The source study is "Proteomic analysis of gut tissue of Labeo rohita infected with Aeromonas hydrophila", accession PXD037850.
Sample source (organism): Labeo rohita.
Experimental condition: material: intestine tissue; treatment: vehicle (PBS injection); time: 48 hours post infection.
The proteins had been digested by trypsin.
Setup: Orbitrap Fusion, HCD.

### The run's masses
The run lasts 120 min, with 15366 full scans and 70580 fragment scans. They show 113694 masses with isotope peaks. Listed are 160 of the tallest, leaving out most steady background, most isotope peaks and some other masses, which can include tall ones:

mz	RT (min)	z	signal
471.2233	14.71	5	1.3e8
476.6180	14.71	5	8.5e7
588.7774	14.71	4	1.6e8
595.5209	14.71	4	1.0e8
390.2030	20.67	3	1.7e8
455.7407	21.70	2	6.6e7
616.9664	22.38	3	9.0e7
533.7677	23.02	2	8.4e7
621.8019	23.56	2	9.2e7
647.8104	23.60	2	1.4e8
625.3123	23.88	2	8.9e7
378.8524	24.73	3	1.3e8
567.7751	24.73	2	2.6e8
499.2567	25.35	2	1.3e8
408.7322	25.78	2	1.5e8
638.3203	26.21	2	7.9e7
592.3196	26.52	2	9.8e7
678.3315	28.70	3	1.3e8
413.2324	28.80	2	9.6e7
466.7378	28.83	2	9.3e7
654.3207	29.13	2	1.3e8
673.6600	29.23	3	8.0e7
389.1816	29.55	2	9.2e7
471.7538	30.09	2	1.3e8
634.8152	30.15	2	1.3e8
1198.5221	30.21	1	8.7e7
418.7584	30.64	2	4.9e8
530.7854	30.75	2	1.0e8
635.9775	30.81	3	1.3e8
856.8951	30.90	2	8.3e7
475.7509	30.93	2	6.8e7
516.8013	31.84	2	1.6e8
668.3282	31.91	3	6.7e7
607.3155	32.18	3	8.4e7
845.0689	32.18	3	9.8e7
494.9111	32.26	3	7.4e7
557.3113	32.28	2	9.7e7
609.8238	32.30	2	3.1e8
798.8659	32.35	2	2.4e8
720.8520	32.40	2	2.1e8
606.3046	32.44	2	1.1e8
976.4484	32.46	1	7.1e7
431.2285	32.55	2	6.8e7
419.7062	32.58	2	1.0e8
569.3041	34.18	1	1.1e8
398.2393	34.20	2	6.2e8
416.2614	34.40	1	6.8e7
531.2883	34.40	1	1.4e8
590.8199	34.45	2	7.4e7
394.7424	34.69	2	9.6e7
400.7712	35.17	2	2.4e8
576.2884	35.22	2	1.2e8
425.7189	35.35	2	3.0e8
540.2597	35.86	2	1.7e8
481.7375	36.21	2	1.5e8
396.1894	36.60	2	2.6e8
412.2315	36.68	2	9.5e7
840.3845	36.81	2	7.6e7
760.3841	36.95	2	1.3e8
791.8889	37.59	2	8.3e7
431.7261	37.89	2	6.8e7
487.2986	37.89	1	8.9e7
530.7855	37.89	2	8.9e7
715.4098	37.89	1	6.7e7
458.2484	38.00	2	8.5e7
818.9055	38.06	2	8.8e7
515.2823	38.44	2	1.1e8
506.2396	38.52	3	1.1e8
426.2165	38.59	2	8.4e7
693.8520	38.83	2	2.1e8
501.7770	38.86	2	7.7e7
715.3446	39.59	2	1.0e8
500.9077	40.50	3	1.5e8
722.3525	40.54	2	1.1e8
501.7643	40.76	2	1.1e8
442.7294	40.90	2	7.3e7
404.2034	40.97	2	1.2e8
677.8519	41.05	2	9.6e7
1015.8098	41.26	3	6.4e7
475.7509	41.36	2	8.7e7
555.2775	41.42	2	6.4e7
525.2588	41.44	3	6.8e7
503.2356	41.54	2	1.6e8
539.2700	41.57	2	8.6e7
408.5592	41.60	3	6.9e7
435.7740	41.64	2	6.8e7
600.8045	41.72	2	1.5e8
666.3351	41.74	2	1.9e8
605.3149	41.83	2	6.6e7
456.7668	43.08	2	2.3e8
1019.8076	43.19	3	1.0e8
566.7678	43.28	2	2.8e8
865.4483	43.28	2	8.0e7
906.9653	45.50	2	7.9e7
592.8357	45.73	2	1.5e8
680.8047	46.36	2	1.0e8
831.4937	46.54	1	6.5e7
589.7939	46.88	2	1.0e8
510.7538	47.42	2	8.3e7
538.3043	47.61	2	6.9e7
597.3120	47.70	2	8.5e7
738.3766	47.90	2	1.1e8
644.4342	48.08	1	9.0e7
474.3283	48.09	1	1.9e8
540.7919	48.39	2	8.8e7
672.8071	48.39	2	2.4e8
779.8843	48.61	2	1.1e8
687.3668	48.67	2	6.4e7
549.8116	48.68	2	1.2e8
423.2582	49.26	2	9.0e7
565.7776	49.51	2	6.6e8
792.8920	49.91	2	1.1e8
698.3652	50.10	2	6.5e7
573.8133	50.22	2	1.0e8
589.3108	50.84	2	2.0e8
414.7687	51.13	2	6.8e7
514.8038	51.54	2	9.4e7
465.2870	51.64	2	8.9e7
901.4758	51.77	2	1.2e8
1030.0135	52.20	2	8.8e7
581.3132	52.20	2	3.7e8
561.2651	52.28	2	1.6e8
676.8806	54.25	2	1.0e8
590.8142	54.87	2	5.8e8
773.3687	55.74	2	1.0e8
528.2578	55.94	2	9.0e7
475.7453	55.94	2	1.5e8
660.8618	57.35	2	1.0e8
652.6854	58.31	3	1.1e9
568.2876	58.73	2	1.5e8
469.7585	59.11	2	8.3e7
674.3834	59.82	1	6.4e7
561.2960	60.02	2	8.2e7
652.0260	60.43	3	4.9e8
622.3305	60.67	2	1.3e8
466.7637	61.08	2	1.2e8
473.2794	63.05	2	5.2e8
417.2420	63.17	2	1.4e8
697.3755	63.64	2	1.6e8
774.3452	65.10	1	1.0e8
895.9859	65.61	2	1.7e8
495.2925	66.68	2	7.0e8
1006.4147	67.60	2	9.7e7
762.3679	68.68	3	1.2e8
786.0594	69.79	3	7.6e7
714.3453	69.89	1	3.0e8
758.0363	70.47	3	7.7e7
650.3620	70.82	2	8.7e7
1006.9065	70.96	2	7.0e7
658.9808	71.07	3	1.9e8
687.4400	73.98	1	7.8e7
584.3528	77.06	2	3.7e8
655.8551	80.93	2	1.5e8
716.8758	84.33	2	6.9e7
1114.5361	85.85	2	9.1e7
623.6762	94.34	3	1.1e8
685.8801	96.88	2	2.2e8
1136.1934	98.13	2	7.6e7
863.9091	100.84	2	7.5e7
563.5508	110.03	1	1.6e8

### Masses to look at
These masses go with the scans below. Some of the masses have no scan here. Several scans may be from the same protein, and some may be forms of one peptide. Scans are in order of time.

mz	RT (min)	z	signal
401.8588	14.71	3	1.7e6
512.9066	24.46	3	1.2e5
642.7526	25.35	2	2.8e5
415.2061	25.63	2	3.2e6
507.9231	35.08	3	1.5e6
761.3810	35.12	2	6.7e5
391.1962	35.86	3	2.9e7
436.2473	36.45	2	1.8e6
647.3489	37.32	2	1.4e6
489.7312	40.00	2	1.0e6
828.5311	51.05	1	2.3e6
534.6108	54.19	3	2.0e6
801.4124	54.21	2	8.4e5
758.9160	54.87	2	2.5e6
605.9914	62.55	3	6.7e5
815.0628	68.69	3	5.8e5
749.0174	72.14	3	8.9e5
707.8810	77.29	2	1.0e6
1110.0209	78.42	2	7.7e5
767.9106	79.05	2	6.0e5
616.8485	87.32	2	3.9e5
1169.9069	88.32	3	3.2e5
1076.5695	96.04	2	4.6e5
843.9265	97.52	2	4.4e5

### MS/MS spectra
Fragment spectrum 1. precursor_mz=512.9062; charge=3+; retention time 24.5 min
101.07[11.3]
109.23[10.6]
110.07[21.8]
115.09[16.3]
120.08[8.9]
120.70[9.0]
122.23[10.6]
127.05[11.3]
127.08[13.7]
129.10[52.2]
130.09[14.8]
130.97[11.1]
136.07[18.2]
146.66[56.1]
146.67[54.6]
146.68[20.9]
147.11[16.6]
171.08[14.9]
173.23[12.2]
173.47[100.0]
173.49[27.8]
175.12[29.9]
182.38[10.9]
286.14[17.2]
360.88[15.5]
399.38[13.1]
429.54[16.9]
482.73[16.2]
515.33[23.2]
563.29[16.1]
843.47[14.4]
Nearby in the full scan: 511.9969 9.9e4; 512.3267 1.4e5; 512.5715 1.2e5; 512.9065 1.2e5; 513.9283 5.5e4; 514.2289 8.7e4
Ranking: not identified

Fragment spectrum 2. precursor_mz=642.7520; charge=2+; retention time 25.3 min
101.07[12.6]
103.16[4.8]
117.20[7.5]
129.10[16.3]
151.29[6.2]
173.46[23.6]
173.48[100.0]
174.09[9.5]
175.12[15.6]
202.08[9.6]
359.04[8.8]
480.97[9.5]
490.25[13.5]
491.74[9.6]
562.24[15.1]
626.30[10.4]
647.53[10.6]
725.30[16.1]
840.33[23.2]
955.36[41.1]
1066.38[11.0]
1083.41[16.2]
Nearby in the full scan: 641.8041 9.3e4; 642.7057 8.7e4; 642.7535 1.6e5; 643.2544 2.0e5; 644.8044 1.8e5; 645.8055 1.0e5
Ranking:
1. NSQDDYEEER: near certain, 99%
Assigned peaks: 175.12 is y1; 562.24 is y4; 725.30 is y5; 840.33 is y6; 955.36 is y7; 1083.41 is y8; 202.08 is b2; 1066.38 is y8-NH3; 174.09 is a2; 101.07 is imm. Q

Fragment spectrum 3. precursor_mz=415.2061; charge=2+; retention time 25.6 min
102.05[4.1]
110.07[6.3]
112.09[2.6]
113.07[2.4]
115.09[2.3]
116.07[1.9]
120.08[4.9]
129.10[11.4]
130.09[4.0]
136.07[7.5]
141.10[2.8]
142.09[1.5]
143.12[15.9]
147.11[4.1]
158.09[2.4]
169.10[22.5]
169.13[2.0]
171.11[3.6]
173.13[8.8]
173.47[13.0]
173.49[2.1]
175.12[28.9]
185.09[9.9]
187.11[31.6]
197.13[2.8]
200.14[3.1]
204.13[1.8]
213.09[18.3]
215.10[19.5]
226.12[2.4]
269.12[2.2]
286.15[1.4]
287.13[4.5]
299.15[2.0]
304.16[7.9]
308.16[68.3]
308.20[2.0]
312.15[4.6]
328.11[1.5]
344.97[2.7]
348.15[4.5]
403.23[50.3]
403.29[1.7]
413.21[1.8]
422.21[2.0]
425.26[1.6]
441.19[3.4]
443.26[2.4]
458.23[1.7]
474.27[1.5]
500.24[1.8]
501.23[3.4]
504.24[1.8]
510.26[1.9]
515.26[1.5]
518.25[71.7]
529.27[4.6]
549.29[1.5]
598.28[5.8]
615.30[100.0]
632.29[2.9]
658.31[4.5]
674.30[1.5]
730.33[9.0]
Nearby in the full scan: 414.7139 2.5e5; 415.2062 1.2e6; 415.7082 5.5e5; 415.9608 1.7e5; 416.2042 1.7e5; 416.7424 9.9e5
Ranking:
1. VDPDVER: near certain, 99%
Assigned peaks: 175.12 is y1; 304.16 is y2; 403.23 is y3; 518.25 is y4; 615.30 is y5; 308.16 is y5++; 730.33 is y6; 215.10 is b2; 312.15 is b3; 158.09 is y1-NH3; 286.15 is y2-H2O; 287.13 is y2-NH3; 500.24 is y4-H2O; 501.23 is y4-NH3; 598.28 is y5-NH3; 299.15 is y5-H2O++; 187.11 is a2; 185.09 is internal DP-CO; 213.09 is internal DP; 328.11 is internal DPD; 441.19 is internal PDVE; 102.05 is imm. E; 112.09 is imm. R-NH3

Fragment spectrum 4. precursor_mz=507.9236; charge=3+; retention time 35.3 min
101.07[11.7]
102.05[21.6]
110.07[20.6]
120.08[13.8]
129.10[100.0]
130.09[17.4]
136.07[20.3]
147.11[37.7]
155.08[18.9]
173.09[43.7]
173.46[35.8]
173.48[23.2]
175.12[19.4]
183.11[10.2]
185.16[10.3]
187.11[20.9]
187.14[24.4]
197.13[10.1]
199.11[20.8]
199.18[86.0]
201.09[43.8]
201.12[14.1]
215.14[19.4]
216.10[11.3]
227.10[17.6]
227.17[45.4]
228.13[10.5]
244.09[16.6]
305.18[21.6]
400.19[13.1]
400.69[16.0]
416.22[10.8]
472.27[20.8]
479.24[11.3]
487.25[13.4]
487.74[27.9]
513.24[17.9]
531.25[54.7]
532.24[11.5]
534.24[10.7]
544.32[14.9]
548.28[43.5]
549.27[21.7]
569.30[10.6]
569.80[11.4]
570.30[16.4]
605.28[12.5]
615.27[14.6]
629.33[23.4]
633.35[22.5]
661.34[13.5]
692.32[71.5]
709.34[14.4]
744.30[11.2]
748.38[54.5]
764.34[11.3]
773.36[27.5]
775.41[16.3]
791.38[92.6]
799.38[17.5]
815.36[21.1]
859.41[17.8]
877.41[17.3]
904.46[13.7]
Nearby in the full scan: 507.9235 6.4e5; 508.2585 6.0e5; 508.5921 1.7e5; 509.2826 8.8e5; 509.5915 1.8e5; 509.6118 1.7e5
Ranking:
1. KAFSNPEDTNLSAK: very likely, 90%
Assigned peaks: 147.11 is y1; 305.18 is y3; 633.35 is y6; 748.38 is y7; 877.41 is y8; 487.74 is y9++; 548.28 is b5; 129.10 is y1-H2O; 130.09 is y1-NH3; 201.12 is y2-NH3; 859.41 is y8-H2O; 183.11 is b2-NH3; 416.22 is b4-H2O; 531.25 is b5-NH3; 102.05 is imm. E; 120.08 is imm. F

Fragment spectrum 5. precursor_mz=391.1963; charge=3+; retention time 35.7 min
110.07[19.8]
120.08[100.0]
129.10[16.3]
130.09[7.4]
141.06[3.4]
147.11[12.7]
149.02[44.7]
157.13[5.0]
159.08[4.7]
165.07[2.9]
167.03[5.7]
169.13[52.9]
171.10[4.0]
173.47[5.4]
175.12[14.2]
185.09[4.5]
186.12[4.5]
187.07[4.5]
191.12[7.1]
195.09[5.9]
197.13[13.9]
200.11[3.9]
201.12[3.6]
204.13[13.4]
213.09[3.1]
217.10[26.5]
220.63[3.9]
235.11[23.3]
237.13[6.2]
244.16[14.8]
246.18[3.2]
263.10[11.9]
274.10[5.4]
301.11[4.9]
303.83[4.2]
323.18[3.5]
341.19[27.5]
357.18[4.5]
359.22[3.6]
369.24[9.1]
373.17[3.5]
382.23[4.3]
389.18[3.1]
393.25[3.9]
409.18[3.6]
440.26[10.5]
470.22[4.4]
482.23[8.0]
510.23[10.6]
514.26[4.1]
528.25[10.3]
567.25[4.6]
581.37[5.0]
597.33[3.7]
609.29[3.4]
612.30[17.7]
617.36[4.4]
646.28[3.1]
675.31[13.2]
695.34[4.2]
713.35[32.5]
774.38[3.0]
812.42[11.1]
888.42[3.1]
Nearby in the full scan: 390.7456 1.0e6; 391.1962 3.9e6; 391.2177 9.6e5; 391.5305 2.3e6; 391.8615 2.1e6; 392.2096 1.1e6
Ranking: none found

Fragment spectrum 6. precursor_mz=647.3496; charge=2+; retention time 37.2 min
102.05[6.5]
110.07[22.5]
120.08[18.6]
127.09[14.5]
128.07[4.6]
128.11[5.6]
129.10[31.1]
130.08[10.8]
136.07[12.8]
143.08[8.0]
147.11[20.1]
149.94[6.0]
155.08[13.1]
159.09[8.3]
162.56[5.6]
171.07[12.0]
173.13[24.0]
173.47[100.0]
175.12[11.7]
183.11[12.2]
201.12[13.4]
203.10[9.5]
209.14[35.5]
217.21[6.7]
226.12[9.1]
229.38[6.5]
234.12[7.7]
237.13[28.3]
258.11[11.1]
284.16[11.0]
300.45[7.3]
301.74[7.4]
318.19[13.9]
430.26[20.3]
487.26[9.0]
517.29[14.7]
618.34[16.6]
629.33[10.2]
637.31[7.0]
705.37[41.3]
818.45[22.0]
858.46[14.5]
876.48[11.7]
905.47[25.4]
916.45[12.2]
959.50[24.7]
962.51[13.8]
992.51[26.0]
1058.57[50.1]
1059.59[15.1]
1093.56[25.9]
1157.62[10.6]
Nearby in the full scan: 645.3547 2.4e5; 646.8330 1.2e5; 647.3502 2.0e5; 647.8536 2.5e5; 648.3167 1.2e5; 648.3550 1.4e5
Ranking:
1. VTTSSLSTSPSVK: near certain, 99%
Assigned peaks: 147.11 is y1; 430.26 is y4; 517.29 is y5; 618.34 is y6; 705.37 is y7; 818.45 is y8; 905.47 is y9; 992.51 is y10; 1093.56 is y11; 201.12 is b2; 129.10 is y1-H2O; 130.08 is y1-NH3; 183.11 is b2-H2O; 284.16 is b3-H2O; 173.13 is a2

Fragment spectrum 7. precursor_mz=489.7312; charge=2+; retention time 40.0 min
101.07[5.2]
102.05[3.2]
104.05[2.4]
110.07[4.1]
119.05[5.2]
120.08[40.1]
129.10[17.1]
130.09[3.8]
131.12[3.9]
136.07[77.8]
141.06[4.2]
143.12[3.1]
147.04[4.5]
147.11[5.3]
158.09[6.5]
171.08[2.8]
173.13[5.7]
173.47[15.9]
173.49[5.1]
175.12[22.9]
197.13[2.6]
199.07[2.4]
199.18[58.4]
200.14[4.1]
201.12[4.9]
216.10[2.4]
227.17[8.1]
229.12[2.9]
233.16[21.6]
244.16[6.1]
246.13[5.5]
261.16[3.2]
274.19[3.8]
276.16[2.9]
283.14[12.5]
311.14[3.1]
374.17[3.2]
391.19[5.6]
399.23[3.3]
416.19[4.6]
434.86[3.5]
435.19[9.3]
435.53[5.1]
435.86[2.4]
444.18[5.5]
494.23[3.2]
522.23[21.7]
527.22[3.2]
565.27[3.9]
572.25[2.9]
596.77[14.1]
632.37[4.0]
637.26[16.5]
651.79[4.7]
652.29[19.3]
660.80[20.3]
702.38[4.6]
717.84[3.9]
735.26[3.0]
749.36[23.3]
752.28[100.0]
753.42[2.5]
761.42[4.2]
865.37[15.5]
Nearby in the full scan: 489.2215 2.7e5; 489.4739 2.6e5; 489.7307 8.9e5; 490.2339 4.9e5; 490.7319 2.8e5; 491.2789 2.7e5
Ranking:
1. LIDDMSER: near certain, 99%
Assigned peaks: 175.12 is y1; 391.19 is y3; 522.23 is y4; 637.26 is y5; 752.28 is y6; 865.37 is y7; 227.17 is b2; 158.09 is y1-NH3; 374.17 is y3-NH3; 735.26 is y6-NH3; 199.18 is a2; 102.05 is imm. E; 104.05 is imm. M

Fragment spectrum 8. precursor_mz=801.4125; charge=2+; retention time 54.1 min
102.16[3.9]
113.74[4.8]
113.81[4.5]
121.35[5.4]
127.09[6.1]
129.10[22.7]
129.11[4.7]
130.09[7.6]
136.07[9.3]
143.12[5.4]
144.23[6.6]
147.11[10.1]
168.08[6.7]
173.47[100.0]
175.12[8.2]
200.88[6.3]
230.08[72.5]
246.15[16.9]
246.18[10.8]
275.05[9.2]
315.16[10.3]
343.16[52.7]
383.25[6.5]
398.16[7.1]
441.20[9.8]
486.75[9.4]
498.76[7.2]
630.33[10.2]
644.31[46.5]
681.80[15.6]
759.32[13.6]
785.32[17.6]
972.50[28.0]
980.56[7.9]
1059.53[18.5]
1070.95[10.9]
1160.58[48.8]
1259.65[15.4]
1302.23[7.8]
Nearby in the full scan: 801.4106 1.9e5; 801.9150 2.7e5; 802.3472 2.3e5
Ranking:
1. DNLVTSPHDITYVK: near certain, 99%
Assigned peaks: 147.11 is y1; 246.18 is y2; 972.50 is y8; 486.75 is y8++; 1059.53 is y9; 1160.58 is y10; 1259.65 is y11; 630.33 is y11++; 230.08 is b2; 343.16 is b3; 129.10 is y1-H2O; 130.09 is y1-NH3; 315.16 is a3; 136.07 is imm. Y

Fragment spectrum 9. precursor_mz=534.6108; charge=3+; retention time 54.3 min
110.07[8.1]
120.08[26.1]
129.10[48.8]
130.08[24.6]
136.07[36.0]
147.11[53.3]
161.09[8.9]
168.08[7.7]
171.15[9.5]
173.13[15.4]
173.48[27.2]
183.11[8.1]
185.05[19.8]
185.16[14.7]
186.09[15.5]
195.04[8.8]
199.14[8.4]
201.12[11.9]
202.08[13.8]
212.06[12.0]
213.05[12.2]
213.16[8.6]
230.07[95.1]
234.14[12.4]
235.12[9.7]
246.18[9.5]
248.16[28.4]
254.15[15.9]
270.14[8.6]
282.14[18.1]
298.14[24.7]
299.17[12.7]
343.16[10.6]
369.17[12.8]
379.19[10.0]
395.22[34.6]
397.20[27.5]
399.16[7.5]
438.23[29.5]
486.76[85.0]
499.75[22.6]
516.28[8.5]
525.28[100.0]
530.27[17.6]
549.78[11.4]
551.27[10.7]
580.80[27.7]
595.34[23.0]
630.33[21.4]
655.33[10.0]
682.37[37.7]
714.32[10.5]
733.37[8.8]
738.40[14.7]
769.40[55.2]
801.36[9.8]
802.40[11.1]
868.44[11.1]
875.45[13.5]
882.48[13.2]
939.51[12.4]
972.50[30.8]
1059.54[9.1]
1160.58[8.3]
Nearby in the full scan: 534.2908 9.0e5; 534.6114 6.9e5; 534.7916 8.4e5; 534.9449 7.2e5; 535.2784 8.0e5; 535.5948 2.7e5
Same neutral mass as scan 8, at another charge and at about the same time. Shared peaks include that scan's b3, y1, y2, y8, y8++, y9, y10 and y11++.
Ranking:
1. DNLVTSPHDITYVK: near certain, 99%
Assigned peaks: 147.11 is y1; 246.18 is y2; 738.40 is y6; 875.45 is y7; 438.23 is y7++; 972.50 is y8; 486.76 is y8++; 1059.54 is y9; 530.27 is y9++; 1160.58 is y10; 580.80 is y10++; 630.33 is y11++; 230.07 is b2; 343.16 is b3; 129.10 is y1-H2O; 130.08 is y1-NH3; 212.06 is b2-H2O; 213.05 is b2-NH3; 202.08 is a2; 110.07 is imm. H; 136.07 is imm. Y
Likely also present: QGLSSSIFTK (2+), giving 186.09 is b2; 248.16 is y2; 299.17 is b3; 395.22 is y3; 595.34 is y5; 682.37 is y6; 769.40 is y7; 882.48 is y8; 939.51 is y9

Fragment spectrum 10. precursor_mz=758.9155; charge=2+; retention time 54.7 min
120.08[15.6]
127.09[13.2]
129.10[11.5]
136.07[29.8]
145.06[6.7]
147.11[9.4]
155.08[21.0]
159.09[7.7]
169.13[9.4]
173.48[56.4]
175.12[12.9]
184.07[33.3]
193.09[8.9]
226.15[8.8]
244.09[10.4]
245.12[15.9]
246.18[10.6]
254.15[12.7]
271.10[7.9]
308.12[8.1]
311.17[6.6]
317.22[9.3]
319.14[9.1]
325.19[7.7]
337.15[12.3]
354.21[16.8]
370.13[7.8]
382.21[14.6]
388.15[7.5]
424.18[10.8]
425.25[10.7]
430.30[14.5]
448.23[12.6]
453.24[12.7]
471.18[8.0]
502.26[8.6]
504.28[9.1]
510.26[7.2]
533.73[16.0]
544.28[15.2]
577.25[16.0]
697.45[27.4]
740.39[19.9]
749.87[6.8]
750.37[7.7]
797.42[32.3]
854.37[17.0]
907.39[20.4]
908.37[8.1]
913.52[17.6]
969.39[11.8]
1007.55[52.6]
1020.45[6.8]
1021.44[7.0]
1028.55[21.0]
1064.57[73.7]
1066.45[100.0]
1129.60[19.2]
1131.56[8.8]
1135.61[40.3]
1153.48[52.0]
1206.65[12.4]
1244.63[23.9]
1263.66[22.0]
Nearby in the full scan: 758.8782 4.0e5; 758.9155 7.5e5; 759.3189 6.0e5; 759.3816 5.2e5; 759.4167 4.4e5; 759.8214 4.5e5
Ranking:
1. GLPGGAGPKGEPGIPGR: very likely, 90%
Assigned peaks: 175.12 is y1; 1007.55 is y10; 504.28 is y10++; 1064.57 is y11; 1135.61 is y12; 325.19 is b4; 382.21 is b5; 453.24 is b6; 510.26 is b7; 425.25 is y4-NH3; 354.21 is a5
Likely also present: GSGYSPDNYEWSR (2+), giving 145.06 is b2; 448.23 is y3; 854.37 is y6; 969.39 is y7; 1066.45 is y8; 1153.48 is y9

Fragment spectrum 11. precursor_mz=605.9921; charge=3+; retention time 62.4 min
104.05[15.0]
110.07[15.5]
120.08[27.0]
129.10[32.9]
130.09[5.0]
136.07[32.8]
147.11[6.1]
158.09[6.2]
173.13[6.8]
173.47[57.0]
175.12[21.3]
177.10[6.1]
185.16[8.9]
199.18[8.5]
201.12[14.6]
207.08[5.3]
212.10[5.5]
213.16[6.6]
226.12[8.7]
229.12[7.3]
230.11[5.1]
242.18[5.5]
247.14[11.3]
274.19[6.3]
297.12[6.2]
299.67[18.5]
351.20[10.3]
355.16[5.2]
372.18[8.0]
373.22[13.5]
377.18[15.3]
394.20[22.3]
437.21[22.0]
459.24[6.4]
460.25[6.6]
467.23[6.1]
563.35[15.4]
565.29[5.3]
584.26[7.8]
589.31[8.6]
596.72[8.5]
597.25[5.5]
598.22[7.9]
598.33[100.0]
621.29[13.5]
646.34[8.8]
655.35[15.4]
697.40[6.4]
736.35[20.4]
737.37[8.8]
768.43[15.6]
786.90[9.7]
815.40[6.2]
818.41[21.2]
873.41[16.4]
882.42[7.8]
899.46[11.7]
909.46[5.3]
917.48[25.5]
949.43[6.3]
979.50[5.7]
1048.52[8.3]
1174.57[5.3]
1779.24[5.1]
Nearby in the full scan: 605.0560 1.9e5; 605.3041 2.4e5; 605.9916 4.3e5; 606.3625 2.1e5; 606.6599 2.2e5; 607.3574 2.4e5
Ranking:
1. FVHTVAYVMAVPQPTR: near certain, 99%
Assigned peaks: 175.12 is y1; 373.22 is y3; 598.33 is y5; 299.67 is y5++; 697.40 is y6; 768.43 is y7; 899.46 is y8; 247.14 is b2; 655.35 is b6; 818.41 is b7; 917.48 is b8; 459.24 is b8++; 1048.52 is b9; 158.09 is y1-NH3; 173.13 is internal TV-CO; 201.12 is internal TV; 226.12 is internal PQ; 104.05 is imm. M; 110.07 is imm. H; 120.08 is imm. F; 136.07 is imm. Y

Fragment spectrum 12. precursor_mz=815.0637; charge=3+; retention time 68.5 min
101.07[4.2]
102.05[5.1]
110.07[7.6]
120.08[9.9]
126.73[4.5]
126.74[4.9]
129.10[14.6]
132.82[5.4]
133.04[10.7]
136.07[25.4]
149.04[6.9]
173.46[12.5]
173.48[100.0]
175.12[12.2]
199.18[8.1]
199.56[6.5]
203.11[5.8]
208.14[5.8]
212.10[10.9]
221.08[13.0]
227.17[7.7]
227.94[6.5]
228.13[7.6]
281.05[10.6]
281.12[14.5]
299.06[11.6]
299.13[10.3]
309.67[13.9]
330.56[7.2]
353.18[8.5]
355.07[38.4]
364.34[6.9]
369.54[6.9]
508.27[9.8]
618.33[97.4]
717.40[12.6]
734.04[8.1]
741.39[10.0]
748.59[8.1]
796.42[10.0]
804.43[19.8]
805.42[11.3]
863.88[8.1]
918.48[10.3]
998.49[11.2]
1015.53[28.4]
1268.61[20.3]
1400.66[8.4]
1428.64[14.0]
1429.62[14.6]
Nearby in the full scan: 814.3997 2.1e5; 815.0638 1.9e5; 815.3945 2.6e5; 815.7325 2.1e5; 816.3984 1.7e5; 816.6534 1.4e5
Ranking:
1. VDYLLHPTAEEC(cam)PNSVPAFQR: very likely, 90%
Assigned peaks: 175.12 is y1; 618.33 is y5; 309.67 is y5++; 717.40 is y6; 804.43 is y7; 918.48 is y8; 1015.53 is y9; 508.27 is y9++; 741.39 is b6; 1268.61 is b11; 1428.64 is b12; 863.88 is b15++; 998.49 is y9-NH3; 199.18 is internal LL-CO; 212.10 is internal PN; 227.17 is internal LL; 281.12 is internal PNS-H2O; 299.13 is internal PNS; 101.07 is imm. Q; 102.05 is imm. E; 110.07 is imm. H; 120.08 is imm. F; 133.04 is imm. C(cam); 136.07 is imm. Y

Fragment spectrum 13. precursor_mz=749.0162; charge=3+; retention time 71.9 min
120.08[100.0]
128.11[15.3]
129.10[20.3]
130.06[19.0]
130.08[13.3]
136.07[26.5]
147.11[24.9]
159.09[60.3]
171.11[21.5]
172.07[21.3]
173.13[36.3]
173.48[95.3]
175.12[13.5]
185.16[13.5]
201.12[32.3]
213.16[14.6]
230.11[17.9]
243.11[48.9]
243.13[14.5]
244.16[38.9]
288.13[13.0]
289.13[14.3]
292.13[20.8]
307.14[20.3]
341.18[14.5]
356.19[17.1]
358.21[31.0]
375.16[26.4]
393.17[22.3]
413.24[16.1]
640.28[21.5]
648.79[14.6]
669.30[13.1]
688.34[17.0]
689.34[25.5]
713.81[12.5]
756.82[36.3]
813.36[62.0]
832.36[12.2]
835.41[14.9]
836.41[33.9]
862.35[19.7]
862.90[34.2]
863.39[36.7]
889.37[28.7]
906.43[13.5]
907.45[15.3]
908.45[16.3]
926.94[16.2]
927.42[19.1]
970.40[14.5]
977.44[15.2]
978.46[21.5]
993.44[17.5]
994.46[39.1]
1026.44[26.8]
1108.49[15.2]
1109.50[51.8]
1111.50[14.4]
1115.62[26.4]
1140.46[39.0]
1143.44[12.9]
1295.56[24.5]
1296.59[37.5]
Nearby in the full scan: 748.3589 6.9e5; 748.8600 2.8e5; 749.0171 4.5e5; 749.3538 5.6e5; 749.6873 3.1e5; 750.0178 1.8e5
Ranking:
1. SGFTQVLSEAQAHGYSQFC(cam)K: near certain, 99%
Assigned peaks: 147.11 is y1; 307.14 is y2; 669.30 is y5; 832.36 is y6; 889.37 is y7; 1026.44 is y8; 1296.59 is y11; 648.79 is y11++; 756.82 is y13++; 813.36 is y14++; 862.90 is y15++; 926.94 is y16++; 977.44 is y17++; 292.13 is b3; 393.17 is b4; 129.10 is y1-H2O; 130.08 is y1-NH3; 640.28 is y11-NH3++; 375.16 is b4-H2O; 120.08 is imm. F; 136.07 is imm. Y

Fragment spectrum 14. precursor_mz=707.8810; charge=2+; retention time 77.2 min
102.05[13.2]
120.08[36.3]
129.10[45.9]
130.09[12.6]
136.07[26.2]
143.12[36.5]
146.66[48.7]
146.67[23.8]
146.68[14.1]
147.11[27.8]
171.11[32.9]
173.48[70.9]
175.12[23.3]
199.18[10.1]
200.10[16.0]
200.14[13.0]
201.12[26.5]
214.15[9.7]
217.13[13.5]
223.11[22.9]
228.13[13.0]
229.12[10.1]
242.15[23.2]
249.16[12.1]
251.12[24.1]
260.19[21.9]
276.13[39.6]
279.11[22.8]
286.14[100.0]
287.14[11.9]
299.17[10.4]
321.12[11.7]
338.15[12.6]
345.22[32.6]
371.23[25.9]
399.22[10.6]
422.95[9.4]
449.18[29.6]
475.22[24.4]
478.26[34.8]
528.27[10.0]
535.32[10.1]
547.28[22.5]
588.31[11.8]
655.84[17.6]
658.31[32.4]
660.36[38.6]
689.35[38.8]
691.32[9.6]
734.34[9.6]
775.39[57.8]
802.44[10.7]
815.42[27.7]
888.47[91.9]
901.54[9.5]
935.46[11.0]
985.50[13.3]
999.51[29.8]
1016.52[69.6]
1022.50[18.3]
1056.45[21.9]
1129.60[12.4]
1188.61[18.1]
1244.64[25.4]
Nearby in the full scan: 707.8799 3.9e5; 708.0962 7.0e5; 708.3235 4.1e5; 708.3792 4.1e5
Ranking:
1. VADLQLDLSDGLR: near certain, 99%
Assigned peaks: 175.12 is y1; 345.22 is y3; 547.28 is y5; 660.36 is y6; 775.39 is y7; 888.47 is y8; 1016.52 is y9; 1129.60 is y10; 1244.64 is y11; 171.11 is b2; 286.14 is b3; 399.22 is b4; 999.51 is y9-NH3; 143.12 is a2; 371.23 is a4

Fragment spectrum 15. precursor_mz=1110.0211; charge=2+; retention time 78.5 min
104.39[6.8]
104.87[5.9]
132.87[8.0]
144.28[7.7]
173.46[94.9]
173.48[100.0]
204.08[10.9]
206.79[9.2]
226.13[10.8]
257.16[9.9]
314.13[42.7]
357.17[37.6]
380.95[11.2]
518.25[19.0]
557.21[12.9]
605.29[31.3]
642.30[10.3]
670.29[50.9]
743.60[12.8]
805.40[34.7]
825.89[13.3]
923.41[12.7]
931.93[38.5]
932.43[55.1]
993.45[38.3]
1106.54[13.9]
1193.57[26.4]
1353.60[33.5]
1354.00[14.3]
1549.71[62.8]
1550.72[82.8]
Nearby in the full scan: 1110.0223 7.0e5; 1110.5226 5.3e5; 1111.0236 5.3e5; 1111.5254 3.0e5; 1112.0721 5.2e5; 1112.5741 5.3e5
Ranking:
1. AGLDPDTPVC(cam)SLGMSLSGGEQK: very likely, 90%
Assigned peaks: 518.25 is y5; 605.29 is y6; 805.40 is y8; 993.45 is y10; 1106.54 is y11; 1193.57 is y12; 1353.60 is y13; 1549.71 is y15; 825.89 is y16++; 931.93 is y18++; 357.17 is b4; 670.29 is b7; 257.16 is y2-H2O; 923.41 is y18-NH3++; 642.30 is a7; 314.13 is internal PDT; 932.43 is y18++ iso1; 1550.72 is y15 iso1

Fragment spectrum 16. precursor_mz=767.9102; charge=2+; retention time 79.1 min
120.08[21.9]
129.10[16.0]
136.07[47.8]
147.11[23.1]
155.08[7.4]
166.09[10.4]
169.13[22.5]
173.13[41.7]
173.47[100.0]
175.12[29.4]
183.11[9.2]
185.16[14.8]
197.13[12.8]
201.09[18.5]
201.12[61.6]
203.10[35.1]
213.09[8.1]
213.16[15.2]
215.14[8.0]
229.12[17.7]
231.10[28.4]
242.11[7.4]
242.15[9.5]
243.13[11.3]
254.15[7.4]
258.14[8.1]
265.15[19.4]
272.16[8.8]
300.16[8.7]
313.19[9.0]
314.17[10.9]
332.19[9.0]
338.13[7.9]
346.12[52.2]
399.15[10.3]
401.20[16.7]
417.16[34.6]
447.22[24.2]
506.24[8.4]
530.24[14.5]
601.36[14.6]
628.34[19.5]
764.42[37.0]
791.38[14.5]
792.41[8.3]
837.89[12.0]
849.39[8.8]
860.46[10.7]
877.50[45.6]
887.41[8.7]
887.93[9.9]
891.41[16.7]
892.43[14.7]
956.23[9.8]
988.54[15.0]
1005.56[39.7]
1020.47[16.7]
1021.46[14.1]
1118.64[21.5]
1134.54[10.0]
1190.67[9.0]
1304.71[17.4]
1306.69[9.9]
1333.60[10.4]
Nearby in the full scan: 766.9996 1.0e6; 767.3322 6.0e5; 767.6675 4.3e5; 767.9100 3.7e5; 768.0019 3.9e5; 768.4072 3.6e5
Ranking:
1. TEDALQLYNQVIK: near certain, 99%
Assigned peaks: 147.11 is y1; 601.36 is y5; 764.42 is y6; 877.50 is y7; 1005.56 is y8; 1118.64 is y9; 1304.71 is y11; 231.10 is b2; 346.12 is b3; 417.16 is b4; 530.24 is b5; 129.10 is y1-H2O; 988.54 is y8-NH3; 213.09 is b2-H2O; 399.15 is b4-H2O; 203.10 is a2; 300.16 is internal DAL; 313.19 is internal ALQ; 136.07 is imm. Y

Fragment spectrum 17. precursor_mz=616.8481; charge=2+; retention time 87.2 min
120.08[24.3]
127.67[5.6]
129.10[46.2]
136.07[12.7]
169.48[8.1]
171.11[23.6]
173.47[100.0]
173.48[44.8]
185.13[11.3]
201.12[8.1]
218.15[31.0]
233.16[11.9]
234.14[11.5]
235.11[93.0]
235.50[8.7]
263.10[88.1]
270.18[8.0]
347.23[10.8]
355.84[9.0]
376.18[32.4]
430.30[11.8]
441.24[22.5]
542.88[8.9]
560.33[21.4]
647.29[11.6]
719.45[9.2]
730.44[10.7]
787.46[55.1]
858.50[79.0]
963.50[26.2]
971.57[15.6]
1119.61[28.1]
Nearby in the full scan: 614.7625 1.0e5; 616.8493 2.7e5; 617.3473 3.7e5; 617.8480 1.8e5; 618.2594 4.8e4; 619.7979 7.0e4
Ranking:
1. IGVDEFAALVKA: near certain, 99%
Assigned peaks: 218.15 is y2; 430.30 is y4; 719.45 is y7; 963.50 is y9; 1119.61 is y11; 171.11 is b2; 270.18 is b3; 201.12 is y2-NH3; 120.08 is imm. F
Likely also present: DFLAGGIAAAISK (2+), giving 234.14 is y2; 263.10 is b2; 347.23 is y3; 376.18 is b3; 560.33 is y6; 730.44 is y8; 787.46 is y9; 858.50 is y10

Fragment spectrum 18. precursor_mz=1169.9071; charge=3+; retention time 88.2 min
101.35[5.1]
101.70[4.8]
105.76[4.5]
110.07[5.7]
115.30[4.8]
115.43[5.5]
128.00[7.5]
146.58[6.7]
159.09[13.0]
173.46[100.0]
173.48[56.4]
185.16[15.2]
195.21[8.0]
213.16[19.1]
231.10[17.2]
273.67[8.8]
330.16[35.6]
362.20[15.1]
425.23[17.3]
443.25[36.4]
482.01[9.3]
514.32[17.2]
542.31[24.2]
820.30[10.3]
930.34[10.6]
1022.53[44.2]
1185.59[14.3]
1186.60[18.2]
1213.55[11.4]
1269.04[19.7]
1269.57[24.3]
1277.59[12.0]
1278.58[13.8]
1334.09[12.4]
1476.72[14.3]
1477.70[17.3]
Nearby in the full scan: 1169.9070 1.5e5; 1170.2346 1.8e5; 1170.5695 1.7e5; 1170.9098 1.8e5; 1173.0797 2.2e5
Ranking: no reliable match

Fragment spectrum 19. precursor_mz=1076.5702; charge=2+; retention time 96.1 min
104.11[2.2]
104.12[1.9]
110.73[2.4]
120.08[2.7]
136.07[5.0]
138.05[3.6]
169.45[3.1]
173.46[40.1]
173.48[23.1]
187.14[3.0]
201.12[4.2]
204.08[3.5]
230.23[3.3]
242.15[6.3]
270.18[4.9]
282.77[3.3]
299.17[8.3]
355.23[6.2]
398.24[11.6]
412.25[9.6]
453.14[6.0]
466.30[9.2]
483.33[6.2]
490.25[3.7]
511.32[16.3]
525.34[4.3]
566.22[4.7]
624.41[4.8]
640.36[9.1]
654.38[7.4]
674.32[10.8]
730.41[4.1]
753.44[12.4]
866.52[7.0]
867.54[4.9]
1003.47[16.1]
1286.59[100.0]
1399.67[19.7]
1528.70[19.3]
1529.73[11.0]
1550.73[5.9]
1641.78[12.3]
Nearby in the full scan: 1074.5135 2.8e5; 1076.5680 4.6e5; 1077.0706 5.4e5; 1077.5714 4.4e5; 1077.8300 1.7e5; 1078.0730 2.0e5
Ranking:
1. VGLQLIEIPADSELPESWR: very likely, 90%
Assigned peaks: 674.32 is y5; 1003.47 is y8; 1286.59 is y11; 1399.67 is y12; 1528.70 is y13; 1641.78 is y14; 270.18 is b3; 398.24 is b4; 511.32 is b5; 624.41 is b6; 753.44 is b7; 866.52 is b8; 242.15 is internal LQ; 299.17 is internal GLQ; 355.23 is internal LQL; 412.25 is internal GLQL

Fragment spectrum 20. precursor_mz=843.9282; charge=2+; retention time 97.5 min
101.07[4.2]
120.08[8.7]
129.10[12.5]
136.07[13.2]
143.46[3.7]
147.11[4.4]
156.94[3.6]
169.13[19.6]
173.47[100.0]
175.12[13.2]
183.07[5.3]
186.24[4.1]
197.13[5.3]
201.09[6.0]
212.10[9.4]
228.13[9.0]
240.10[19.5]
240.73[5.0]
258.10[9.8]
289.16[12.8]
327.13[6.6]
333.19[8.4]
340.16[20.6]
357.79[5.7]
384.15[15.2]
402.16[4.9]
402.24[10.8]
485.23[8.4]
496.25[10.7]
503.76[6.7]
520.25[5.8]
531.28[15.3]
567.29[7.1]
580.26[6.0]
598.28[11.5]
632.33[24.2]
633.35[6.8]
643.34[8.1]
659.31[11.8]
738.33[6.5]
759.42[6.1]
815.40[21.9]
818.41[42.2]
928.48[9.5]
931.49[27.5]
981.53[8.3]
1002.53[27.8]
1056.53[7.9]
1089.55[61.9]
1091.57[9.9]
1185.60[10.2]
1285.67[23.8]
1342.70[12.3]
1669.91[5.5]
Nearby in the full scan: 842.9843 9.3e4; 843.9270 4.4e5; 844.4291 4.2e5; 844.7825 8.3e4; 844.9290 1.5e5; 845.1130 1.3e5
Ranking:
1. (ac)-ASGSGPVSALWTEINR: near certain, 99%
Assigned peaks: 175.12 is y1; 289.16 is y2; 402.24 is y3; 531.28 is y4; 632.33 is y5; 818.41 is y6; 931.49 is y7; 1002.53 is y8; 1089.55 is y9; 1285.67 is y11; 643.34 is y11++; 1342.70 is y12; 201.09 is b2; 258.10 is b3; 402.16 is b5; 598.28 is b7; 183.07 is b2-H2O; 240.10 is b3-H2O; 327.13 is b4-H2O; 384.15 is b5-H2O; 580.26 is b7-H2O; 738.33 is b9-H2O; 169.13 is internal PV-CO; 197.13 is internal PV; 228.13 is internal IN

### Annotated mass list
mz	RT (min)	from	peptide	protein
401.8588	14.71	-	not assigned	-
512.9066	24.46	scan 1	not assigned	-
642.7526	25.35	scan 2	NSQDDYEEER	Signal recognition particle subunit SRP72 (A0ABQ8M2N1)
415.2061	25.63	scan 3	VDPDVER	Microsomal glutathione S-transferase 1 (A0ABQ8MSW5)
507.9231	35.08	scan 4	KAFSNPEDTNLSAK	Microsomal glutathione S-transferase 1 (A0ABQ8MSW5)
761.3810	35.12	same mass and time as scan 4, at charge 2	KAFSNPEDTNLSAK	Microsomal glutathione S-transferase 1 (A0ABQ8MSW5)
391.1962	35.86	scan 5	not assigned	-
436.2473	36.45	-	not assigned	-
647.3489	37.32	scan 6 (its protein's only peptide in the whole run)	VTTSSLSTSPSVK	Smoothelin (A0ABQ8MMI8) (rests on one peptide)
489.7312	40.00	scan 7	LIDDMSER	N-acetyl-D-glucosamine kinase (A0ABQ8MJ84)
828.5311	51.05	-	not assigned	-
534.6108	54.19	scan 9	DNLVTSPHDITYVK	N-acetyl-D-glucosamine kinase (A0ABQ8MJ84)
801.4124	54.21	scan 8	DNLVTSPHDITYVK	N-acetyl-D-glucosamine kinase (A0ABQ8MJ84)
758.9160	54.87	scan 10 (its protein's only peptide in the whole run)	GLPGGAGPKGEPGIPGR	Collagen alpha-3(IX) chain (A0ABQ8KZU9) (rests on one peptide)
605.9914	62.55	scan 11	FVHTVAYVMAVPQPTR	Microsomal glutathione S-transferase 1 (A0ABQ8MSW5)
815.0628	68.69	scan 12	VDYLLHPTAEEC(cam)PNSVPAFQR	N(G),N(G)-dimethylarginine dimethylaminohydrolase 2-like protein (A0A498MD47)
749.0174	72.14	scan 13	SGFTQVLSEAQAHGYSQFC(cam)K	N-acetyl-D-glucosamine kinase (A0ABQ8MJ84)
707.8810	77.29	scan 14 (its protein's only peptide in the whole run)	VADLQLDLSDGLR	Filamin-B (A0ABQ8M7Y0) (rests on one peptide)
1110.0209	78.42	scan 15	AGLDPDTPVC(cam)SLGMSLSGGEQK	N-acetyl-D-glucosamine kinase (A0ABQ8MJ84)
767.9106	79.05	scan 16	TEDALQLYNQVIK	Signal recognition particle subunit SRP72 (A0ABQ8M2N1)
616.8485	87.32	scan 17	IGVDEFAALVKA	Parvalbumin (A0A498NAJ1)
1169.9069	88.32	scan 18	not assigned	-
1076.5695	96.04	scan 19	VGLQLIEIPADSELPESWR	N(G),N(G)-dimethylarginine dimethylaminohydrolase 2-like protein (A0A498MD47)
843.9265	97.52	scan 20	(ac)-ASGSGPVSALWTEINR	Signal recognition particle subunit SRP72 (A0ABQ8M2N1)

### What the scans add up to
- Scans 2, 16 and 20: 3 peptides of Signal recognition particle subunit SRP72 (H4Q32_021229, A0ABQ8M2N1). These scans cover residues 2-17, 135-144 and 288-300 of its 715 residues.
- Scans 3, 4 and 11: 3 peptides of Microsomal glutathione S-transferase 1 (H4Q32_021756, A0ABQ8MSW5). These scans cover residues 176-189, 200-206 and 250-265 of its 290 residues.
- Scans 7, 8, 9, 13 and 15: 4 peptides of N-acetyl-D-glucosamine kinase (H4Q32_001197, A0ABQ8MJ84). These scans cover residues 60-81, 87-94, 172-185 and 281-300 of its 344 residues.
- Scans 12 and 19: 2 peptides of N(G),N(G)-dimethylarginine dimethylaminohydrolase 2-like protein (ROHU_027150, A0A498MD47). These scans cover residues 54-72 and 232-252 of its 286 residues.